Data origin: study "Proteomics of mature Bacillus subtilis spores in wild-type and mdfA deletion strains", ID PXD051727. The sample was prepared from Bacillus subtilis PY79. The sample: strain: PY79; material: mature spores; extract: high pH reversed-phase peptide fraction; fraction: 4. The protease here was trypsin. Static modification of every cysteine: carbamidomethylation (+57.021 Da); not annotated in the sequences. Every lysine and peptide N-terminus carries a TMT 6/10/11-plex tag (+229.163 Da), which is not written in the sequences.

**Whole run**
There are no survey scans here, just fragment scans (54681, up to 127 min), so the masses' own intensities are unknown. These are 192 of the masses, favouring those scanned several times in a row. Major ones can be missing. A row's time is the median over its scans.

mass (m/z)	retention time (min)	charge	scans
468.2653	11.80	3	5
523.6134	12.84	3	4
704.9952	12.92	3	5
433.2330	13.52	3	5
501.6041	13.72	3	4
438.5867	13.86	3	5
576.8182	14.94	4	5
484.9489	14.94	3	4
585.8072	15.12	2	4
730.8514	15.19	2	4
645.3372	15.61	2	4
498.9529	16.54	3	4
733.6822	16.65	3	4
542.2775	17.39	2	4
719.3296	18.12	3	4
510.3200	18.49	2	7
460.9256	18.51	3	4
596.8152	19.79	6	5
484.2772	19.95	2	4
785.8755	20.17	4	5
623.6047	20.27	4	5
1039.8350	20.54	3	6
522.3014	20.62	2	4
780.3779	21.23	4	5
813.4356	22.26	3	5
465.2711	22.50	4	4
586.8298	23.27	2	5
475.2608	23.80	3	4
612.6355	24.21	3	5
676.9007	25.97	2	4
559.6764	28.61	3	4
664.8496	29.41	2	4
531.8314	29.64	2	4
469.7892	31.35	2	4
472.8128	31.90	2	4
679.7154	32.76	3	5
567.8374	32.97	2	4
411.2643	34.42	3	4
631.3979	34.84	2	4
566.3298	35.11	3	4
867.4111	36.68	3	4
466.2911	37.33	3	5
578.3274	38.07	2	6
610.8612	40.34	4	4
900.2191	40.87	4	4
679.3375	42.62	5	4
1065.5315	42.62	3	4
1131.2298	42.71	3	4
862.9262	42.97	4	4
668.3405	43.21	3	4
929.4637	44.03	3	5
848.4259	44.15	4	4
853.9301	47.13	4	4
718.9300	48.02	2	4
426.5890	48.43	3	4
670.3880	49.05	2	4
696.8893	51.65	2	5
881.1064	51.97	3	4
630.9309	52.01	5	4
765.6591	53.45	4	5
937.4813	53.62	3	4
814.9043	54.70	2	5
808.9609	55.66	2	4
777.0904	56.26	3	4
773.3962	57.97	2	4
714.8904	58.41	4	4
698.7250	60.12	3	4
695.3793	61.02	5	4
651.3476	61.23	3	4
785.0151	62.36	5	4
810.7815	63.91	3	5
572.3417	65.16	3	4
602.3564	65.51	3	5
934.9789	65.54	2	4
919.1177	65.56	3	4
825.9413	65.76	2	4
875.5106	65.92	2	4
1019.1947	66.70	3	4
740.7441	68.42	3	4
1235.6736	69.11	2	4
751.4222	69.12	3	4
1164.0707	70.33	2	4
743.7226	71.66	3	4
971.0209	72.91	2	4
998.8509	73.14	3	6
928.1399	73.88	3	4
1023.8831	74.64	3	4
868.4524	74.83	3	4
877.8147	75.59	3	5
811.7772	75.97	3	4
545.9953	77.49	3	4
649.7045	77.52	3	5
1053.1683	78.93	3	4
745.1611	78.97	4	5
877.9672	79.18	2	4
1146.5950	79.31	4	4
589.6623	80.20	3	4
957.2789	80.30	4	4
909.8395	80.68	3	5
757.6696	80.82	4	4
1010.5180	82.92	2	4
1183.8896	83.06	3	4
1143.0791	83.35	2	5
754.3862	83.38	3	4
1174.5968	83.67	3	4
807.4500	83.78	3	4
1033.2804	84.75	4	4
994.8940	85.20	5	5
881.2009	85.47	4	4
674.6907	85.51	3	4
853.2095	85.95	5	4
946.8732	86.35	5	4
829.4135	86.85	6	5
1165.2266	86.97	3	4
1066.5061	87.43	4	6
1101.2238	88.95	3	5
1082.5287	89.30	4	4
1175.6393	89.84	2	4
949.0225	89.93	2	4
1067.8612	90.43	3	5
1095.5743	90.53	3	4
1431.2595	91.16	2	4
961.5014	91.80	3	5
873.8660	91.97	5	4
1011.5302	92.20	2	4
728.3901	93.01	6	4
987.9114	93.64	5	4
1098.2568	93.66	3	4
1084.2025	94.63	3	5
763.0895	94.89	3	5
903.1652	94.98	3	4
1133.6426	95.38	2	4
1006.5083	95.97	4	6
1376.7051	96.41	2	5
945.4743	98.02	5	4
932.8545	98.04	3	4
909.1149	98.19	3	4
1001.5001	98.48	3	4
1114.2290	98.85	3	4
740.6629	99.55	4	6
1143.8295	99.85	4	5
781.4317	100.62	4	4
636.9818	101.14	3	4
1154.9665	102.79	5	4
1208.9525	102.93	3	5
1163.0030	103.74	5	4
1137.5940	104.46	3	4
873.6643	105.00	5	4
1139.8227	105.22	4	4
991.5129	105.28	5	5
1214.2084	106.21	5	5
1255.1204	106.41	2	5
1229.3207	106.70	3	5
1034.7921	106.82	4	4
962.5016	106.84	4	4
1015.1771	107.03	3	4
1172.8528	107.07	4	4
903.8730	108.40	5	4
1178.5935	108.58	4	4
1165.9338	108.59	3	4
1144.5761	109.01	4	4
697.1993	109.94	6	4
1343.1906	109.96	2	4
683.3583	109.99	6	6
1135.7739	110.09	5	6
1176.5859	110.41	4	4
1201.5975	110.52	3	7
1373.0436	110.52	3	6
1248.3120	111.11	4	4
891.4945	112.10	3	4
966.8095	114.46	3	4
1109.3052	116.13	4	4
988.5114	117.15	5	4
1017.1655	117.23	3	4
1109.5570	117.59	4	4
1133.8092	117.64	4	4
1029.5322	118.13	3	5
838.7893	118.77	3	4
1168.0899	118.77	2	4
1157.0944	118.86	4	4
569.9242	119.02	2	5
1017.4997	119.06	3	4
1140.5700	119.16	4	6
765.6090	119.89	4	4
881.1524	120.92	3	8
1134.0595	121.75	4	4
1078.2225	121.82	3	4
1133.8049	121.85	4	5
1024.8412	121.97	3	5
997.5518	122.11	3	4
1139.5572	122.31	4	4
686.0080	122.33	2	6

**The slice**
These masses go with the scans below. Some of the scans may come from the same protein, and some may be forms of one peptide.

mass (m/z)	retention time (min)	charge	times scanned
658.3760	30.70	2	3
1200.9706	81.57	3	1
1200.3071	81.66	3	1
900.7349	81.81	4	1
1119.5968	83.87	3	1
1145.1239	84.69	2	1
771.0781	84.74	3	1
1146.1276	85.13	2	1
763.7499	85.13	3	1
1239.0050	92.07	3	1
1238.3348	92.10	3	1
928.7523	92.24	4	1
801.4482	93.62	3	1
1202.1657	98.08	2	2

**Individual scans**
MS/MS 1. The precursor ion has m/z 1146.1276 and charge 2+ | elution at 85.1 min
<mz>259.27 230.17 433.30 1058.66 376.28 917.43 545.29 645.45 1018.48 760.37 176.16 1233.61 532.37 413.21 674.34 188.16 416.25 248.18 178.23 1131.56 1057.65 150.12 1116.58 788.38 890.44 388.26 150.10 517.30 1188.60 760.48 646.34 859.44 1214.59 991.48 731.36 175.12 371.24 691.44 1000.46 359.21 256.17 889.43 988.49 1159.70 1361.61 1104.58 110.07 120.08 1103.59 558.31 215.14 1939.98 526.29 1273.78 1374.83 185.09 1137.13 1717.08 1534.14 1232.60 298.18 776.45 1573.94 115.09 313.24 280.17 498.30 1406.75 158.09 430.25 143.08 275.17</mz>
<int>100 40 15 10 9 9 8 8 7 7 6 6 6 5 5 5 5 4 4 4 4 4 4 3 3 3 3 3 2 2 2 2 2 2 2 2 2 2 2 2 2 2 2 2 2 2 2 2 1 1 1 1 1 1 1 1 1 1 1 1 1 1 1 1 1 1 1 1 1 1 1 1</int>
Sequence: WEEGGETLTPSLDLVGK at M+2 [0.99]
Identified fragments: y1 = 376.28, y2 = 433.30, y3 = 532.37, y4 = 645.45, y5 = 760.48, y8 = 1057.65, b1 = 416.25, b2 = 545.29, b3 = 674.34, b4 = 731.36, b5 = 788.38, b6 = 917.43, b7 = 1018.48, b8 = 1131.56, b9 = 1232.60, b7-18 = 1000.46, b9-18 = 1214.59, a1 = 388.26, a2 = 517.30, a3 = 646.34, a6 = 889.43, int PSL-18 = 280.17, int PSL = 298.18, int PSLD = 413.21, int PSLDL = 526.29, tag ion = 230.17, a6 isotope = 890.44, y8 isotope = 1058.66, b9 isotope = 1233.61

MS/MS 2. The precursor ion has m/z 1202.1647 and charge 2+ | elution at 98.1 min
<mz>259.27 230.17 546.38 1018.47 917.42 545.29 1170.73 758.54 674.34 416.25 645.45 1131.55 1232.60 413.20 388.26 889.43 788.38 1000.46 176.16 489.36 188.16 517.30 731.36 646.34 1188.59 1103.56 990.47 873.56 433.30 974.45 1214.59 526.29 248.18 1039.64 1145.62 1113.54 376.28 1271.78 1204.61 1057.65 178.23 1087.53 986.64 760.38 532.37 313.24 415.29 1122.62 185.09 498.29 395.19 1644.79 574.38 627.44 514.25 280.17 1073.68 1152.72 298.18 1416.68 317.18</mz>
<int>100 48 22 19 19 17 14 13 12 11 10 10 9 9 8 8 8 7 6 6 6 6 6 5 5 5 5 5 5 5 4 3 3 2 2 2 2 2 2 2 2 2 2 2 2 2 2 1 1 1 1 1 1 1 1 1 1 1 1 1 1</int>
Sequence: WEEGGETLTPSLDLVGKI at M+1 [0.99]
Identified fragments: y2 = 489.36, y3 = 546.38, y4 = 645.45, y5 = 758.54, y6 = 873.56, y7 = 986.64, y8 = 1073.68, y9 = 1170.73, y10 = 1271.78, b1 = 416.25, b2 = 545.29, b3 = 674.34, b4 = 731.36, b5 = 788.38, b6 = 917.42, b7 = 1018.47, b8 = 1131.55, b9 = 1232.60, b11 = 1416.68, b13 = 1644.79, y4-18 = 627.44, y9-18 = 1152.72, b7-18 = 1000.46, b8-18 = 1113.54, b9-18 = 1214.59, a1 = 388.26, a2 = 517.30, a3 = 646.34, a5 = 760.38, a6 = 889.43, a7 = 990.47, a8 = 1103.56, a9 = 1204.61, int PS = 185.09, int PSL-18 = 280.17, int PSL = 298.18, int PSLD = 413.20, int GK = 415.29, int PSLDL = 526.29, tag ion = 230.17

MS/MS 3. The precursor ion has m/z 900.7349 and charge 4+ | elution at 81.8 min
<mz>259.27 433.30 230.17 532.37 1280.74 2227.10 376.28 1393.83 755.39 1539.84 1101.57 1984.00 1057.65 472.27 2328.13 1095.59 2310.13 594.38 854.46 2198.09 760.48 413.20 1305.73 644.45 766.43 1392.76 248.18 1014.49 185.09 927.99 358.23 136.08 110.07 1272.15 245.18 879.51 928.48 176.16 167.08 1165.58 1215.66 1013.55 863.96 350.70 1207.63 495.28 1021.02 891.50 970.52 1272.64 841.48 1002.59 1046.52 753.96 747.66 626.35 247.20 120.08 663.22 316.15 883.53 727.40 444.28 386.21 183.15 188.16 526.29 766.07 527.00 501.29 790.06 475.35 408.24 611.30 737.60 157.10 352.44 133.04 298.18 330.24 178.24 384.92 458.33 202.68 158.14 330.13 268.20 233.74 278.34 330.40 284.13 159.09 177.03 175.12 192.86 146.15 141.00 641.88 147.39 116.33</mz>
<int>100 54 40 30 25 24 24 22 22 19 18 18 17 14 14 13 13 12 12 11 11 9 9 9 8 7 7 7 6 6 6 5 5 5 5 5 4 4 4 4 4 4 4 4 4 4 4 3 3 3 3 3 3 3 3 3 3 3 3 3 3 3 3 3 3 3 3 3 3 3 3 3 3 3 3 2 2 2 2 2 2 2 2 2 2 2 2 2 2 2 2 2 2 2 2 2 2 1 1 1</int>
Sequence: QNPGEVCPAKWEEGGETLTPSLDLVGK at M+1 [0.99]
Identified fragments: y1 = 376.28, y2 = 433.30, y3 = 532.37, y5 = 760.48, y8 = 1057.65, b1 = 358.23, b2 = 472.27, b4 = 626.35, b5 = 755.39, b6 = 854.46, b7 = 1014.49, b10 = 1539.84, b12^2 = 927.99, b13 = 1984.00, b14^2 = 1021.02, b16 = 2227.10, b17 = 2328.13, b17-18 = 2310.13, a1 = 330.24, a2 = 444.28, int PGE = 284.13, int PSL = 298.18, int SLD = 316.15, int PSLD = 413.20, int PSLDL = 526.29, int PAKWE = 841.48, int PAKWEE = 970.52, C(cam) immonium = 133.04, W immonium = 159.09, tag ion = 230.17

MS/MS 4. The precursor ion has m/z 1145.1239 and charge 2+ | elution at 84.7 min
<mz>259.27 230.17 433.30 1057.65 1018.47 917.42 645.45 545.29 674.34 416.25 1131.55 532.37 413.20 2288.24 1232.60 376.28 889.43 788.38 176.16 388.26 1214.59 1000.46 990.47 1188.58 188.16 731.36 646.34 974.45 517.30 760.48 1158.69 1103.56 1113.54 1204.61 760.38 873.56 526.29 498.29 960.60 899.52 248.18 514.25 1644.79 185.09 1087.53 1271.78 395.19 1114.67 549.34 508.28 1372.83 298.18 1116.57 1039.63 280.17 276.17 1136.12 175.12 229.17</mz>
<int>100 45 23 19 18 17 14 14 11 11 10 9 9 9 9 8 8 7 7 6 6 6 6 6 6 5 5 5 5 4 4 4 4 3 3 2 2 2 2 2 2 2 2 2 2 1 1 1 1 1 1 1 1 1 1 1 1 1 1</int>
Sequence: WEEGGETLTPSLDLVGK [0.99]
Identified fragments: y1 = 376.28, y2 = 433.30, y3 = 532.37, y4 = 645.45, y5 = 760.48, y6 = 873.56, y7 = 960.60, y8 = 1057.65, y9 = 1158.69, y10 = 1271.78, y11 = 1372.83, b1 = 416.25, b2 = 545.29, b3 = 674.34, b4 = 731.36, b5 = 788.38, b6 = 917.42, b7 = 1018.47, b8 = 1131.55, b9 = 1232.60, b13 = 1644.79, y8-18 = 1039.63, b7-18 = 1000.46, b8-18 = 1113.54, b9-18 = 1214.59, a1 = 388.26, a2 = 517.30, a3 = 646.34, a5 = 760.38, a6 = 889.43, a7 = 990.47, a8 = 1103.56, a9 = 1204.61, precursor-18^2 = 1136.12, int PS = 185.09, int PSL-18 = 280.17, int PSL = 298.18, int PSLD = 413.20, int PSLDL = 526.29, tag ion = 230.17

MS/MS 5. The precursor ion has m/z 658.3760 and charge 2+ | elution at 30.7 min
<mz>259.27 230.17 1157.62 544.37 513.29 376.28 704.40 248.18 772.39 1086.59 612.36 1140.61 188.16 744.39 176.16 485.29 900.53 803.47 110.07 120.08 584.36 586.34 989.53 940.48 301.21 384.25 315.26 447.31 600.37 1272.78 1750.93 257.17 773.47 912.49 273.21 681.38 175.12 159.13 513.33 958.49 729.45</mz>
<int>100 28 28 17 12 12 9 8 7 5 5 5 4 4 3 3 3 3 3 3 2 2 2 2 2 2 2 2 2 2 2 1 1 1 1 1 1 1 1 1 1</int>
Sequence: PGEVCPAK [0.99]
Identified fragments: y1 = 376.28, y2 = 447.31, y3 = 544.37, y4 = 704.40, y5 = 803.47, y7 = 989.53, b2 = 384.25, b3 = 513.29, b4 = 612.36, b5 = 772.39, b7 = 940.48, a3 = 485.29, a4 = 584.36, a5 = 744.39, a7 = 912.49, tag ion = 230.17

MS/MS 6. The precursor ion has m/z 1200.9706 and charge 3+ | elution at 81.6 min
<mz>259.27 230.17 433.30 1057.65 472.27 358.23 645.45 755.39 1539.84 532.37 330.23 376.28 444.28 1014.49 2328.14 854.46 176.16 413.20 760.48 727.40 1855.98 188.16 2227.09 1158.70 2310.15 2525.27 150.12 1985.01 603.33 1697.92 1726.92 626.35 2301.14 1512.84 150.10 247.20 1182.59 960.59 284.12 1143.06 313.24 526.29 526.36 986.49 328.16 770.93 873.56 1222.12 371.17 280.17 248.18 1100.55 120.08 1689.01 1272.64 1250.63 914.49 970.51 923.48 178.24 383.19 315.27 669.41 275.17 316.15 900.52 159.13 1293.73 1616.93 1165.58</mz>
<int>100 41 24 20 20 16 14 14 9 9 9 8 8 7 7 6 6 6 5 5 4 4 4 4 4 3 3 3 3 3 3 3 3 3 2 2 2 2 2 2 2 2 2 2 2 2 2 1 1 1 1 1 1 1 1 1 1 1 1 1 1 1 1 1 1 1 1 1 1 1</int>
Sequence: QNPGEVCPAKWEEGGETLTPSLDLVGK at M+2 [0.99]
Identified fragments: y1 = 376.28, y2 = 433.30, y3 = 532.37, y4 = 645.45, y5 = 760.48, y6 = 873.56, y7 = 960.59, y8 = 1057.65, y9 = 1158.70, b1 = 358.23, b2 = 472.27, b4 = 626.35, b5 = 755.39, b6 = 854.46, b7 = 1014.49, b10 = 1539.84, b16 = 2227.09, b17 = 2328.14, y16-18 = 1855.98, b17-18 = 2310.15, b19-17 = 2525.27, a1 = 330.23, a2 = 444.28, a5 = 727.40, a7 = 986.49, int PGE = 284.12, int SLD = 316.15, int PGEV = 383.19, int PSLD = 413.20, int PSLDL = 526.29, int PAK = 526.36, tag ion = 230.17

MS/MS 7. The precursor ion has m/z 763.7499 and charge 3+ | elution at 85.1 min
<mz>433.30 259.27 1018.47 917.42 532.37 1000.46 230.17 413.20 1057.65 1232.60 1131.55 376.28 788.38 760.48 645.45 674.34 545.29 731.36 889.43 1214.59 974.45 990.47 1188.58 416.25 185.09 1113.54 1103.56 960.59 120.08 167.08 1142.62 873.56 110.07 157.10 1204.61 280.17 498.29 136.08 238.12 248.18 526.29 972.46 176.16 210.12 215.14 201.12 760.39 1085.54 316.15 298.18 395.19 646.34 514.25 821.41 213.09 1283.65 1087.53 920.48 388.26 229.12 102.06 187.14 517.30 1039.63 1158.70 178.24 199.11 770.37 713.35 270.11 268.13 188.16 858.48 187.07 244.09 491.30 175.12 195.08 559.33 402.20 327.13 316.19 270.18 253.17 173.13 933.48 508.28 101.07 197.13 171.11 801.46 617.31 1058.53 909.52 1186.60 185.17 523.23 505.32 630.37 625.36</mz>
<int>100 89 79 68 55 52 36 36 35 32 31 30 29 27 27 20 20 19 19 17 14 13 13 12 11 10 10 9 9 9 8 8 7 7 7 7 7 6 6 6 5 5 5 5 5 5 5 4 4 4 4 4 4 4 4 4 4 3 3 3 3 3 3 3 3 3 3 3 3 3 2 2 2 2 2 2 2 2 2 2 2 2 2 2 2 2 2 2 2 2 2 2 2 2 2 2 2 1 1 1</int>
The same neutral mass as scan 4, in a different charge state and at about the same time. Recurring here: scan 4's y2, y3, y4, y5, y6, y7, y8 and y9.
Sequence: WEEGGETLTPSLDLVGK [0.99]
Identified fragments: y1 = 376.28, y2 = 433.30, y3 = 532.37, y4 = 645.45, y5 = 760.48, y6 = 873.56, y7 = 960.59, y8 = 1057.65, y9 = 1158.70, b1 = 416.25, b2 = 545.29, b3 = 674.34, b4 = 731.36, b5 = 788.38, b6 = 917.42, b7 = 1018.47, b8 = 1131.55, b9 = 1232.60, y8-18 = 1039.63, b4-18 = 713.35, b5-18 = 770.37, b7-18 = 1000.46, b8-18 = 1113.54, b9-18 = 1214.59, a1 = 388.26, a2 = 517.30, a3 = 646.34, a6 = 889.43, a7 = 990.47, a8 = 1103.56, a9 = 1204.61, int VG = 157.10, int PS-18 = 167.08, int TP-28 = 171.11, int SL-28 = 173.13, int PS = 185.09, int EG = 187.07, int TL-28 = 187.14, int TL-18 = 197.13, int TP = 199.11, int SL = 201.12, int TL = 215.14, int LD = 229.12, int EGG = 244.09, int LVG = 270.18, int PSL-18 = 280.17, int PSL = 298.18, int SLD = 316.15, int TLT = 316.19, int PSLD = 413.20, int PSLDL = 526.29, int PSLDLV = 625.36, E immonium = 102.06, tag ion = 230.17

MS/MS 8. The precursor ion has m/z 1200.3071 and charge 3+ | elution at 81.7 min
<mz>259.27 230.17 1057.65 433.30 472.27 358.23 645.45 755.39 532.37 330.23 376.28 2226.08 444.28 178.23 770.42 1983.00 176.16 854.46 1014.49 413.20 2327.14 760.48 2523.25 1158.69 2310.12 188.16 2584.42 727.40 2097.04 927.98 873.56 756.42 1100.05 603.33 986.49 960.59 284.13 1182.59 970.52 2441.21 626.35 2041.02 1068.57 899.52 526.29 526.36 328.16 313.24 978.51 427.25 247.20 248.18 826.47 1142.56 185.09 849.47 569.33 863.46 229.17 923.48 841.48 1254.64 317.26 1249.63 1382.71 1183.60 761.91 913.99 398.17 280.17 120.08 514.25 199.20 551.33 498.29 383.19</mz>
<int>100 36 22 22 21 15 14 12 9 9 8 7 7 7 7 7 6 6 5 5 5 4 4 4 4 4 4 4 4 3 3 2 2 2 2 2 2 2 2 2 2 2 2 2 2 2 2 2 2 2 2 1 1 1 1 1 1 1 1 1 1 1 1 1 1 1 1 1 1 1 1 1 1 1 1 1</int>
Relative to scan 4, this peptide measures about 1309.67 Da heavier. Shared peaks include scan 4's y2, y3, y4, y5, y6, y7, y8 and y9. Moved by the same mass: that scan's b4 to 2041.02 (b14 here), b8 to 2441.21 (b18 here).
Sequence: QNPGEVCPAKWEEGGETLTPSLDLVGK [0.99]
Identified fragments: y1 = 376.28, y2 = 433.30, y3 = 532.37, y4 = 645.45, y5 = 760.48, y6 = 873.56, y7 = 960.59, y8 = 1057.65, y9 = 1158.69, b1 = 358.23, b2 = 472.27, b3 = 569.33, b4 = 626.35, b5 = 755.39, b6 = 854.46, b7 = 1014.49, b9 = 1182.59, b10^2 = 770.42, b11^2 = 863.46, b12^2 = 927.98, b14 = 2041.02, b18 = 2441.21, b10-17^2 = 761.91, b17-18 = 2310.12, a1 = 330.23, a2 = 444.28, a5 = 727.40, a6 = 826.47, a7 = 986.49, int PS = 185.09, int PGE = 284.13, int PGEV = 383.19, int NPGE = 398.17, int PSLD = 413.20, int PSLDL = 526.29, int PAK = 526.36, int PAKWE = 841.48, int PAKWEE = 970.52, tag ion = 230.17

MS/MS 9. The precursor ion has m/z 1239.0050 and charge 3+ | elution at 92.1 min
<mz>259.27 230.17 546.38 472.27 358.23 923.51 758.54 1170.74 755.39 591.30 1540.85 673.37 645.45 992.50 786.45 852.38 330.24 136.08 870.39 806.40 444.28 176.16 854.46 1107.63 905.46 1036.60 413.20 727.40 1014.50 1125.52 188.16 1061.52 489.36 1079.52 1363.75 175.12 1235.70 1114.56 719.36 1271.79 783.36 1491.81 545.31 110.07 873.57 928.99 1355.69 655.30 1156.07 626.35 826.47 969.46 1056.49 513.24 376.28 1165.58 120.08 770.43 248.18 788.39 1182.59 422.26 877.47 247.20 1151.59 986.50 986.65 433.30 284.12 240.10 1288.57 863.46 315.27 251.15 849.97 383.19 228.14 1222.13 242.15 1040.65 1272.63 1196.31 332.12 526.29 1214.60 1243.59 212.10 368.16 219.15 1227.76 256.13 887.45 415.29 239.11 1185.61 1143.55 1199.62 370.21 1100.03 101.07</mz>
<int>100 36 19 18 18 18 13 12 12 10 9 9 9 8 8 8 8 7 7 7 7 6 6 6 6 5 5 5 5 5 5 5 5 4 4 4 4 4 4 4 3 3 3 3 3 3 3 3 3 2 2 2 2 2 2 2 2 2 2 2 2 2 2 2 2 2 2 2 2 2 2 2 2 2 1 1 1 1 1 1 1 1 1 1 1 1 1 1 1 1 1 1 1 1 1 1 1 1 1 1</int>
Sequence: QNPGEVCPAKWEEGGETLTPSLDLVGKI at M+3 [0.99]
Identified fragments: y2 = 489.36, y3 = 546.38, y4 = 645.45, y5 = 758.54, y6 = 873.57, y7 = 986.65, y9 = 1170.74, y10 = 1271.79, b1 = 358.23, b2 = 472.27, b4 = 626.35, b5 = 755.39, b6 = 854.46, b7 = 1014.50, b9 = 1182.59, b10^2 = 770.43, b11^2 = 863.46, b17-17^2 = 1156.07, a1 = 330.24, a2 = 444.28, a5 = 727.40, a6 = 826.47, a7 = 986.50, int PGE = 284.12, int PGEV = 383.19, int PSLD = 413.20, int PSLDL = 526.29, Q immonium = 101.07, tag ion = 230.17

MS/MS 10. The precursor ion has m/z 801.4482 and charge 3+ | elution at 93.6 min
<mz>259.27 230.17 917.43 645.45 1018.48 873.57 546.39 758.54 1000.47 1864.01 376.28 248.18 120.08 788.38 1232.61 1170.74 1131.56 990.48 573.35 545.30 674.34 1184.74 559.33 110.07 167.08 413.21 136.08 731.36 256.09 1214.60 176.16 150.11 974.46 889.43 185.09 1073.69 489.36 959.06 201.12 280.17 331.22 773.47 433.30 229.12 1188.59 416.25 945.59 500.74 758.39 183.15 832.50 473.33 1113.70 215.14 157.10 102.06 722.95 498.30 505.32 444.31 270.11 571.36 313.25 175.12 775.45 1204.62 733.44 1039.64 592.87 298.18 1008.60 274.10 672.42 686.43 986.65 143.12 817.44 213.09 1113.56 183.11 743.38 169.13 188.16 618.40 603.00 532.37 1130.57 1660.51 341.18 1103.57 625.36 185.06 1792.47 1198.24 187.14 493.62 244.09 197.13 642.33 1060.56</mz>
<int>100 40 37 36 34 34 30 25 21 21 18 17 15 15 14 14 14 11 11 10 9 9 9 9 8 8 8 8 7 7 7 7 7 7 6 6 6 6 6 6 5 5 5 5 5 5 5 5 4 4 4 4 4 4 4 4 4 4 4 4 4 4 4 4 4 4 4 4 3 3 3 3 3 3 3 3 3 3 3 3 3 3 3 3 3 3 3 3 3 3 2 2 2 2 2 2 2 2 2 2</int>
Relative to scan 4, the neutral mass is about 113.09 Da heavier. Shared peaks include scan 4's b2, b3, b4, b5, b6, b7, b8 and b9. Moved by the same mass: scan 4's y1 to 489.36 (y2 here), y2 to 546.39 (y3 here), y3 to 645.45 (y4 here), y4 to 758.54 (y5 here), y5 to 873.57 (y6 here).
Sequence: WEEGGETLTPSLDLVGKI [0.99]
Identified fragments: y2 = 489.36, y3 = 546.39, y4 = 645.45, y5 = 758.54, y6 = 873.57, y7 = 986.65, y8 = 1073.69, y9 = 1170.74, b1 = 416.25, b2 = 545.30, b3 = 674.34, b4 = 731.36, b5 = 788.38, b6 = 917.43, b7 = 1018.48, b8 = 1131.56, b9 = 1232.61, b7-18 = 1000.47, b8-18 = 1113.56, b9-18 = 1214.60, a6 = 889.43, a7 = 990.48, a8 = 1103.57, a9 = 1204.62, int EGG = 244.09, int PSL-18 = 280.17, int PSL = 298.18, int PSLD = 413.21, int PSLDLV = 625.36, E immonium = 102.06, tag ion = 230.17

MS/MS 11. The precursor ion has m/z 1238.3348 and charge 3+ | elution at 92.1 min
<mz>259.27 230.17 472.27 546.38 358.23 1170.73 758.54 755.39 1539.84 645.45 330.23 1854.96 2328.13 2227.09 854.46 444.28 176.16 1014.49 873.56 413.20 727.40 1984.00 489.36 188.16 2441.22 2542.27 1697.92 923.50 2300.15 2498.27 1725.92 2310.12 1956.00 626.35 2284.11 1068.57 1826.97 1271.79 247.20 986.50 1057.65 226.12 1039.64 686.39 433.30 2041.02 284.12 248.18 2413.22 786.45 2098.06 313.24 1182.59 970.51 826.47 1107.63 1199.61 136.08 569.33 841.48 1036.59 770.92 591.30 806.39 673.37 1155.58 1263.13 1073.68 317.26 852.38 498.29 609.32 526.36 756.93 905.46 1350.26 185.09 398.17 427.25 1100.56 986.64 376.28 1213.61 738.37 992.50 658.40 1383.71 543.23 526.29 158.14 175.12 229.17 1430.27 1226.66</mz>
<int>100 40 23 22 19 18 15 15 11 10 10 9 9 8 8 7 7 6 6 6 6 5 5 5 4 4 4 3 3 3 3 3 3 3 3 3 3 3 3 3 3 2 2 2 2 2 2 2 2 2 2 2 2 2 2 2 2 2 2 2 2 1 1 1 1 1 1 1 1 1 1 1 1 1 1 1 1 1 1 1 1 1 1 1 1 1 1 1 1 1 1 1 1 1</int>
Sequence: QNPGEVCPAKWEEGGETLTPSLDLVGKI at M+1 [0.99]
Identified fragments: y2 = 489.36, y3 = 546.38, y4 = 645.45, y5 = 758.54, y6 = 873.56, y7 = 986.64, y8 = 1073.68, y9 = 1170.73, y10 = 1271.79, b1 = 358.23, b2 = 472.27, b3 = 569.33, b4 = 626.35, b5 = 755.39, b6 = 854.46, b7 = 1014.49, b9 = 1182.59, b10 = 1539.84, b11 = 1725.92, b12 = 1854.96, b13 = 1984.00, b13^2 = 992.50, b14 = 2041.02, b15 = 2098.06, b16 = 2227.09, b17 = 2328.13, b18 = 2441.22, b19 = 2542.27, b4-17 = 609.32, b5-17 = 738.37, b17-18 = 2310.12, b19-17^2 = 1263.13, a1 = 330.23, a2 = 444.28, a5 = 727.40, a6 = 826.47, a7 = 986.50, a11 = 1697.92, a12 = 1826.97, a13 = 1956.00, a17 = 2300.15, a18 = 2413.22, int PS = 185.09, int PGE = 284.12, int NPGE = 398.17, int PSLD = 413.20, int PSLDL = 526.29, int PAK = 526.36, int PGEVC = 543.23, int CPAK = 686.39, int PAKWE = 841.48, tag ion = 230.17

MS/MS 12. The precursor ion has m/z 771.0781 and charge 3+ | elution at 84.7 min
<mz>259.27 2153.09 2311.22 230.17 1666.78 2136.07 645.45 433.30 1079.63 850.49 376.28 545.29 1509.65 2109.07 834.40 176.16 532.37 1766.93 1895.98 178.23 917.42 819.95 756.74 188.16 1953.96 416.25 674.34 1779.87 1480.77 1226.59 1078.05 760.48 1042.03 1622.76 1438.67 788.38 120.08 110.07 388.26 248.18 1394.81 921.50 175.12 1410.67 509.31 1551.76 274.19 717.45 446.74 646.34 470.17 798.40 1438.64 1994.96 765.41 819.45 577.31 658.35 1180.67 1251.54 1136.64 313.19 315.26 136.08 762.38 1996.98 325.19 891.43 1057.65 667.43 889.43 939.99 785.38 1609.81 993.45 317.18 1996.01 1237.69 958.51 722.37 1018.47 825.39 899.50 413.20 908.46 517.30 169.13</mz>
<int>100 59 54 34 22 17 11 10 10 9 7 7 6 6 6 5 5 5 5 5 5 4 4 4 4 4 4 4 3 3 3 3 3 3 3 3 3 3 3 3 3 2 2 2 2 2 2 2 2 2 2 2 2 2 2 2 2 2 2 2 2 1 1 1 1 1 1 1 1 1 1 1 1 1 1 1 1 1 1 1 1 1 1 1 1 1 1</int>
Sequence: unknown

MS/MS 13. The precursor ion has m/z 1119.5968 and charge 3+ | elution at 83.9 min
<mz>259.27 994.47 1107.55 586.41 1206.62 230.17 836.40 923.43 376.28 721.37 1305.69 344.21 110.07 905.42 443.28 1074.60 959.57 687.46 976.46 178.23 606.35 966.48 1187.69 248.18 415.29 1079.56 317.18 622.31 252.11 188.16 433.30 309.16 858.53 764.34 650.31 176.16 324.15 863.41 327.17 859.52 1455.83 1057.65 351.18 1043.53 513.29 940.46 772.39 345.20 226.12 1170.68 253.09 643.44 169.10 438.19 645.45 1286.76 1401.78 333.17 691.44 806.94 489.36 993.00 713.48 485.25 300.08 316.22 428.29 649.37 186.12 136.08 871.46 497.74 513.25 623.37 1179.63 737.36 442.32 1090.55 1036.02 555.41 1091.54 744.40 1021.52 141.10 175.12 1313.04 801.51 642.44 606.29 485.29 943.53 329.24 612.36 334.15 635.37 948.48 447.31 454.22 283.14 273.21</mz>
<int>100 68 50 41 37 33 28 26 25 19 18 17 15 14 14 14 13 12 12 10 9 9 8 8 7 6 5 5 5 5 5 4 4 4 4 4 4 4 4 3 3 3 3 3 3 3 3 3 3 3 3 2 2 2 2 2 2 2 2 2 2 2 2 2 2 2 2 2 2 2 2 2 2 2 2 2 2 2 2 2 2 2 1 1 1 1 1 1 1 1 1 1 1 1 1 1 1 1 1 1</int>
Compared with scan 8, the neutral mass is about 242.13 Da lighter. The peaks in common include that scan's y1, y2, y4 and y8.
Sequence: PGEVCPAKWEEGGETLTPSLDLVGK [0.90]
Identified fragments: y1 = 376.28, y2 = 433.30, y4 = 645.45, y8 = 1057.65, b3 = 513.29, b4 = 612.36, b5 = 772.39, b8^2 = 649.37, b10^2 = 806.94, b11^2 = 871.46, b14^2 = 993.00, b15^2 = 1043.53, y2-18 = 415.29, y17-18^2 = 1021.52, b16-17^2 = 1091.54, a3 = 485.29, a5 = 744.40, tag ion = 230.17

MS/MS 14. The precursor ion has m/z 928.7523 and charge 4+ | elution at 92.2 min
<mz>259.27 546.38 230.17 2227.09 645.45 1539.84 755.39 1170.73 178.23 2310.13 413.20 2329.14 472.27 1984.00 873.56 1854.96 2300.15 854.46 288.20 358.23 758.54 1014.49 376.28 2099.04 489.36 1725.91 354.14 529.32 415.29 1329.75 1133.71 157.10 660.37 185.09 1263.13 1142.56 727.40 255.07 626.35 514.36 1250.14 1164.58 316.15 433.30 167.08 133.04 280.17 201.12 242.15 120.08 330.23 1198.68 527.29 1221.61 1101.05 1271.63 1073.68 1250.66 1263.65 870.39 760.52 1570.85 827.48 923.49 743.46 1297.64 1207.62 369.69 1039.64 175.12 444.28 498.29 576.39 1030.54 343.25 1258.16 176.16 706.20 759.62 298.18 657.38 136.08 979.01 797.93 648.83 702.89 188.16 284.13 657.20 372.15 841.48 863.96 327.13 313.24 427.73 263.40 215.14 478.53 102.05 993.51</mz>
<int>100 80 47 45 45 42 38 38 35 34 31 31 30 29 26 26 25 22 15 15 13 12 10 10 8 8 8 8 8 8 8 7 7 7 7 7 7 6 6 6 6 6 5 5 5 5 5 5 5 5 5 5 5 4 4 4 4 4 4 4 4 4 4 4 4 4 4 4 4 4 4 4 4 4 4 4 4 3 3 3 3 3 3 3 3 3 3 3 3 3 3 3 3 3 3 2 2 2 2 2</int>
Relative to scan 8, the neutral mass is about 113.08 Da heavier. Shared peaks include scan 8's b1, b2, b4, b5, b6 and b7. Moved by the same mass: scan 8's y1 to 489.36 (y2 here), y2 to 546.38 (y3 here), y3 to 645.45 (y4 here), y4 to 758.54 (y5 here), y5 to 873.56 (y6 here).
Sequence: QNPGEVCPAKWEEGGETLTPSLDLVGKI [0.99]
Identified fragments: y2 = 489.36, y3 = 546.38, y4 = 645.45, y5 = 758.54, y6 = 873.56, y8 = 1073.68, y9 = 1170.73, y12^2 = 743.46, b1 = 358.23, b2 = 472.27, b4 = 626.35, b5 = 755.39, b6 = 854.46, b7 = 1014.49, b10 = 1539.84, b11 = 1725.91, b12 = 1854.96, b13 = 1984.00, b16 = 2227.09, b17^2 = 1164.58, b19^2 = 1271.63, b17-18 = 2310.13, b19-17^2 = 1263.13, a1 = 330.23, a2 = 444.28, a5 = 727.40, int VG = 157.10, int PS-18 = 167.08, int PS = 185.09, int SL = 201.12, int TL = 215.14, int PSL-18 = 280.17, int PGE = 284.13, int PSL = 298.18, int SLD = 316.15, int PSLD = 413.20, int GK = 415.29, int VGK = 514.36, int PAKWE = 841.48, E immonium = 102.05, C(cam) immonium = 133.04, tag ion = 230.17
Probably co-isolated: LADAGITVIDLSGDLR, 2+, precursor 929.53. Ions: y1 = 175.12, y2 = 288.20, b3 = 529.32, b5 = 657.38, y6 = 660.37, y13 = 1329.75, b14 = 1570.85

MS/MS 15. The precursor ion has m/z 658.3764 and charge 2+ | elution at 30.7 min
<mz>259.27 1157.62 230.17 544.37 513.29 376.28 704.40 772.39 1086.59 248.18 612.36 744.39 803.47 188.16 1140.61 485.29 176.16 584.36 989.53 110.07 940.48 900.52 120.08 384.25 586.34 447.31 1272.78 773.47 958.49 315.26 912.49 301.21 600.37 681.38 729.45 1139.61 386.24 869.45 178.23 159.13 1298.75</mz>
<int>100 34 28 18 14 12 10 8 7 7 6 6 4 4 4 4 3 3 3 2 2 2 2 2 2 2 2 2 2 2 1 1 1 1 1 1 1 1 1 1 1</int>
Same precursor as scan 5 and at about the same time. Recurring here: that scan's b5, b7, y1, y2, y3, y4, y5 and y7.
Sequence: PGEVCPAK [0.99]
Identified fragments: y1 = 376.28, y2 = 447.31, y3 = 544.37, y4 = 704.40, y5 = 803.47, y7 = 989.53, b2 = 384.25, b3 = 513.29, b4 = 612.36, b5 = 772.39, b6 = 869.45, b7 = 940.48, a3 = 485.29, a4 = 584.36, a5 = 744.39, a7 = 912.49, tag ion = 230.17

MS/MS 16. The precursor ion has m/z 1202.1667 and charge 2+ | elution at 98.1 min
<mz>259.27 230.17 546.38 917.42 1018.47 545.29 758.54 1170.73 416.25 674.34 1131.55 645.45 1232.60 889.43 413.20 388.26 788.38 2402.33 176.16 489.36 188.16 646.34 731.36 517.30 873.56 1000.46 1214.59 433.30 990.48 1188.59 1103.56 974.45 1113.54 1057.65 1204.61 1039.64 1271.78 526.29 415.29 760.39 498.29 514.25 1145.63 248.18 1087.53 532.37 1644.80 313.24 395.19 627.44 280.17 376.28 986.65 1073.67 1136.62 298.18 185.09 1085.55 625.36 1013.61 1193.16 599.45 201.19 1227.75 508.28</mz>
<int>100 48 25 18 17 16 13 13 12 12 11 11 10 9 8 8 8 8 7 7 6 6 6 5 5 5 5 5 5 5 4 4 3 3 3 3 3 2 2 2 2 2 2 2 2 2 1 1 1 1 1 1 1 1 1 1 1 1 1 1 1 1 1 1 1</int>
Sequence: WEEGGETLTPSLDLVGKI at M+1 [0.99]
Identified fragments: y2 = 489.36, y3 = 546.38, y4 = 645.45, y5 = 758.54, y6 = 873.56, y7 = 986.65, y8 = 1073.67, y9 = 1170.73, y10 = 1271.78, b1 = 416.25, b2 = 545.29, b3 = 674.34, b4 = 731.36, b5 = 788.38, b6 = 917.42, b7 = 1018.47, b8 = 1131.55, b9 = 1232.60, b13 = 1644.80, y4-18 = 627.44, b7-18 = 1000.46, b8-18 = 1113.54, b9-18 = 1214.59, a1 = 388.26, a2 = 517.30, a3 = 646.34, a5 = 760.39, a6 = 889.43, a7 = 990.48, a8 = 1103.56, a9 = 1204.61, precursor-17^2 = 1193.16, precursor = 2402.33, int PS = 185.09, int PSL-18 = 280.17, int PSL = 298.18, int PSLD = 413.20, int GK = 415.29, int PSLDL = 526.29, int PSLDLV = 625.36, tag ion = 230.17

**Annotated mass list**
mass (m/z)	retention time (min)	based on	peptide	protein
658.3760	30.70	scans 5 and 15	PGEVCPAK	ahpC
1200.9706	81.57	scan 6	QNPGEVCPAKWEEGGETLTPSLDLVGK at M+2	ahpC
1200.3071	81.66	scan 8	QNPGEVCPAKWEEGGETLTPSLDLVGK	ahpC
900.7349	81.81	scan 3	QNPGEVCPAKWEEGGETLTPSLDLVGK at M+1	ahpC
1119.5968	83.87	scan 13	PGEVCPAKWEEGGETLTPSLDLVGK	ahpC
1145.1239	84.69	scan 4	WEEGGETLTPSLDLVGK	ahpC
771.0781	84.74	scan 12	unknown	-
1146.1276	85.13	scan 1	WEEGGETLTPSLDLVGK at M+2	ahpC
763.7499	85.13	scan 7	WEEGGETLTPSLDLVGK	ahpC
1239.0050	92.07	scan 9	QNPGEVCPAKWEEGGETLTPSLDLVGKI at M+3	ahpC
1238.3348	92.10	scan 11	QNPGEVCPAKWEEGGETLTPSLDLVGKI at M+1	ahpC
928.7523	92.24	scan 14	QNPGEVCPAKWEEGGETLTPSLDLVGKI	ahpC
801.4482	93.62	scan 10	WEEGGETLTPSLDLVGKI	ahpC
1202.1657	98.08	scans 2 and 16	WEEGGETLTPSLDLVGKI at M+1	ahpC

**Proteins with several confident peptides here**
- Scans 1, 2, 3, 4, 5, 6, 7, 8, 9, 10, 11, 13, 14, 15 and 16: 6 peptides of Alkyl hydroperoxide reductase C (ahpC, P80239). These scans cover residues 160-187 of its 187 residues.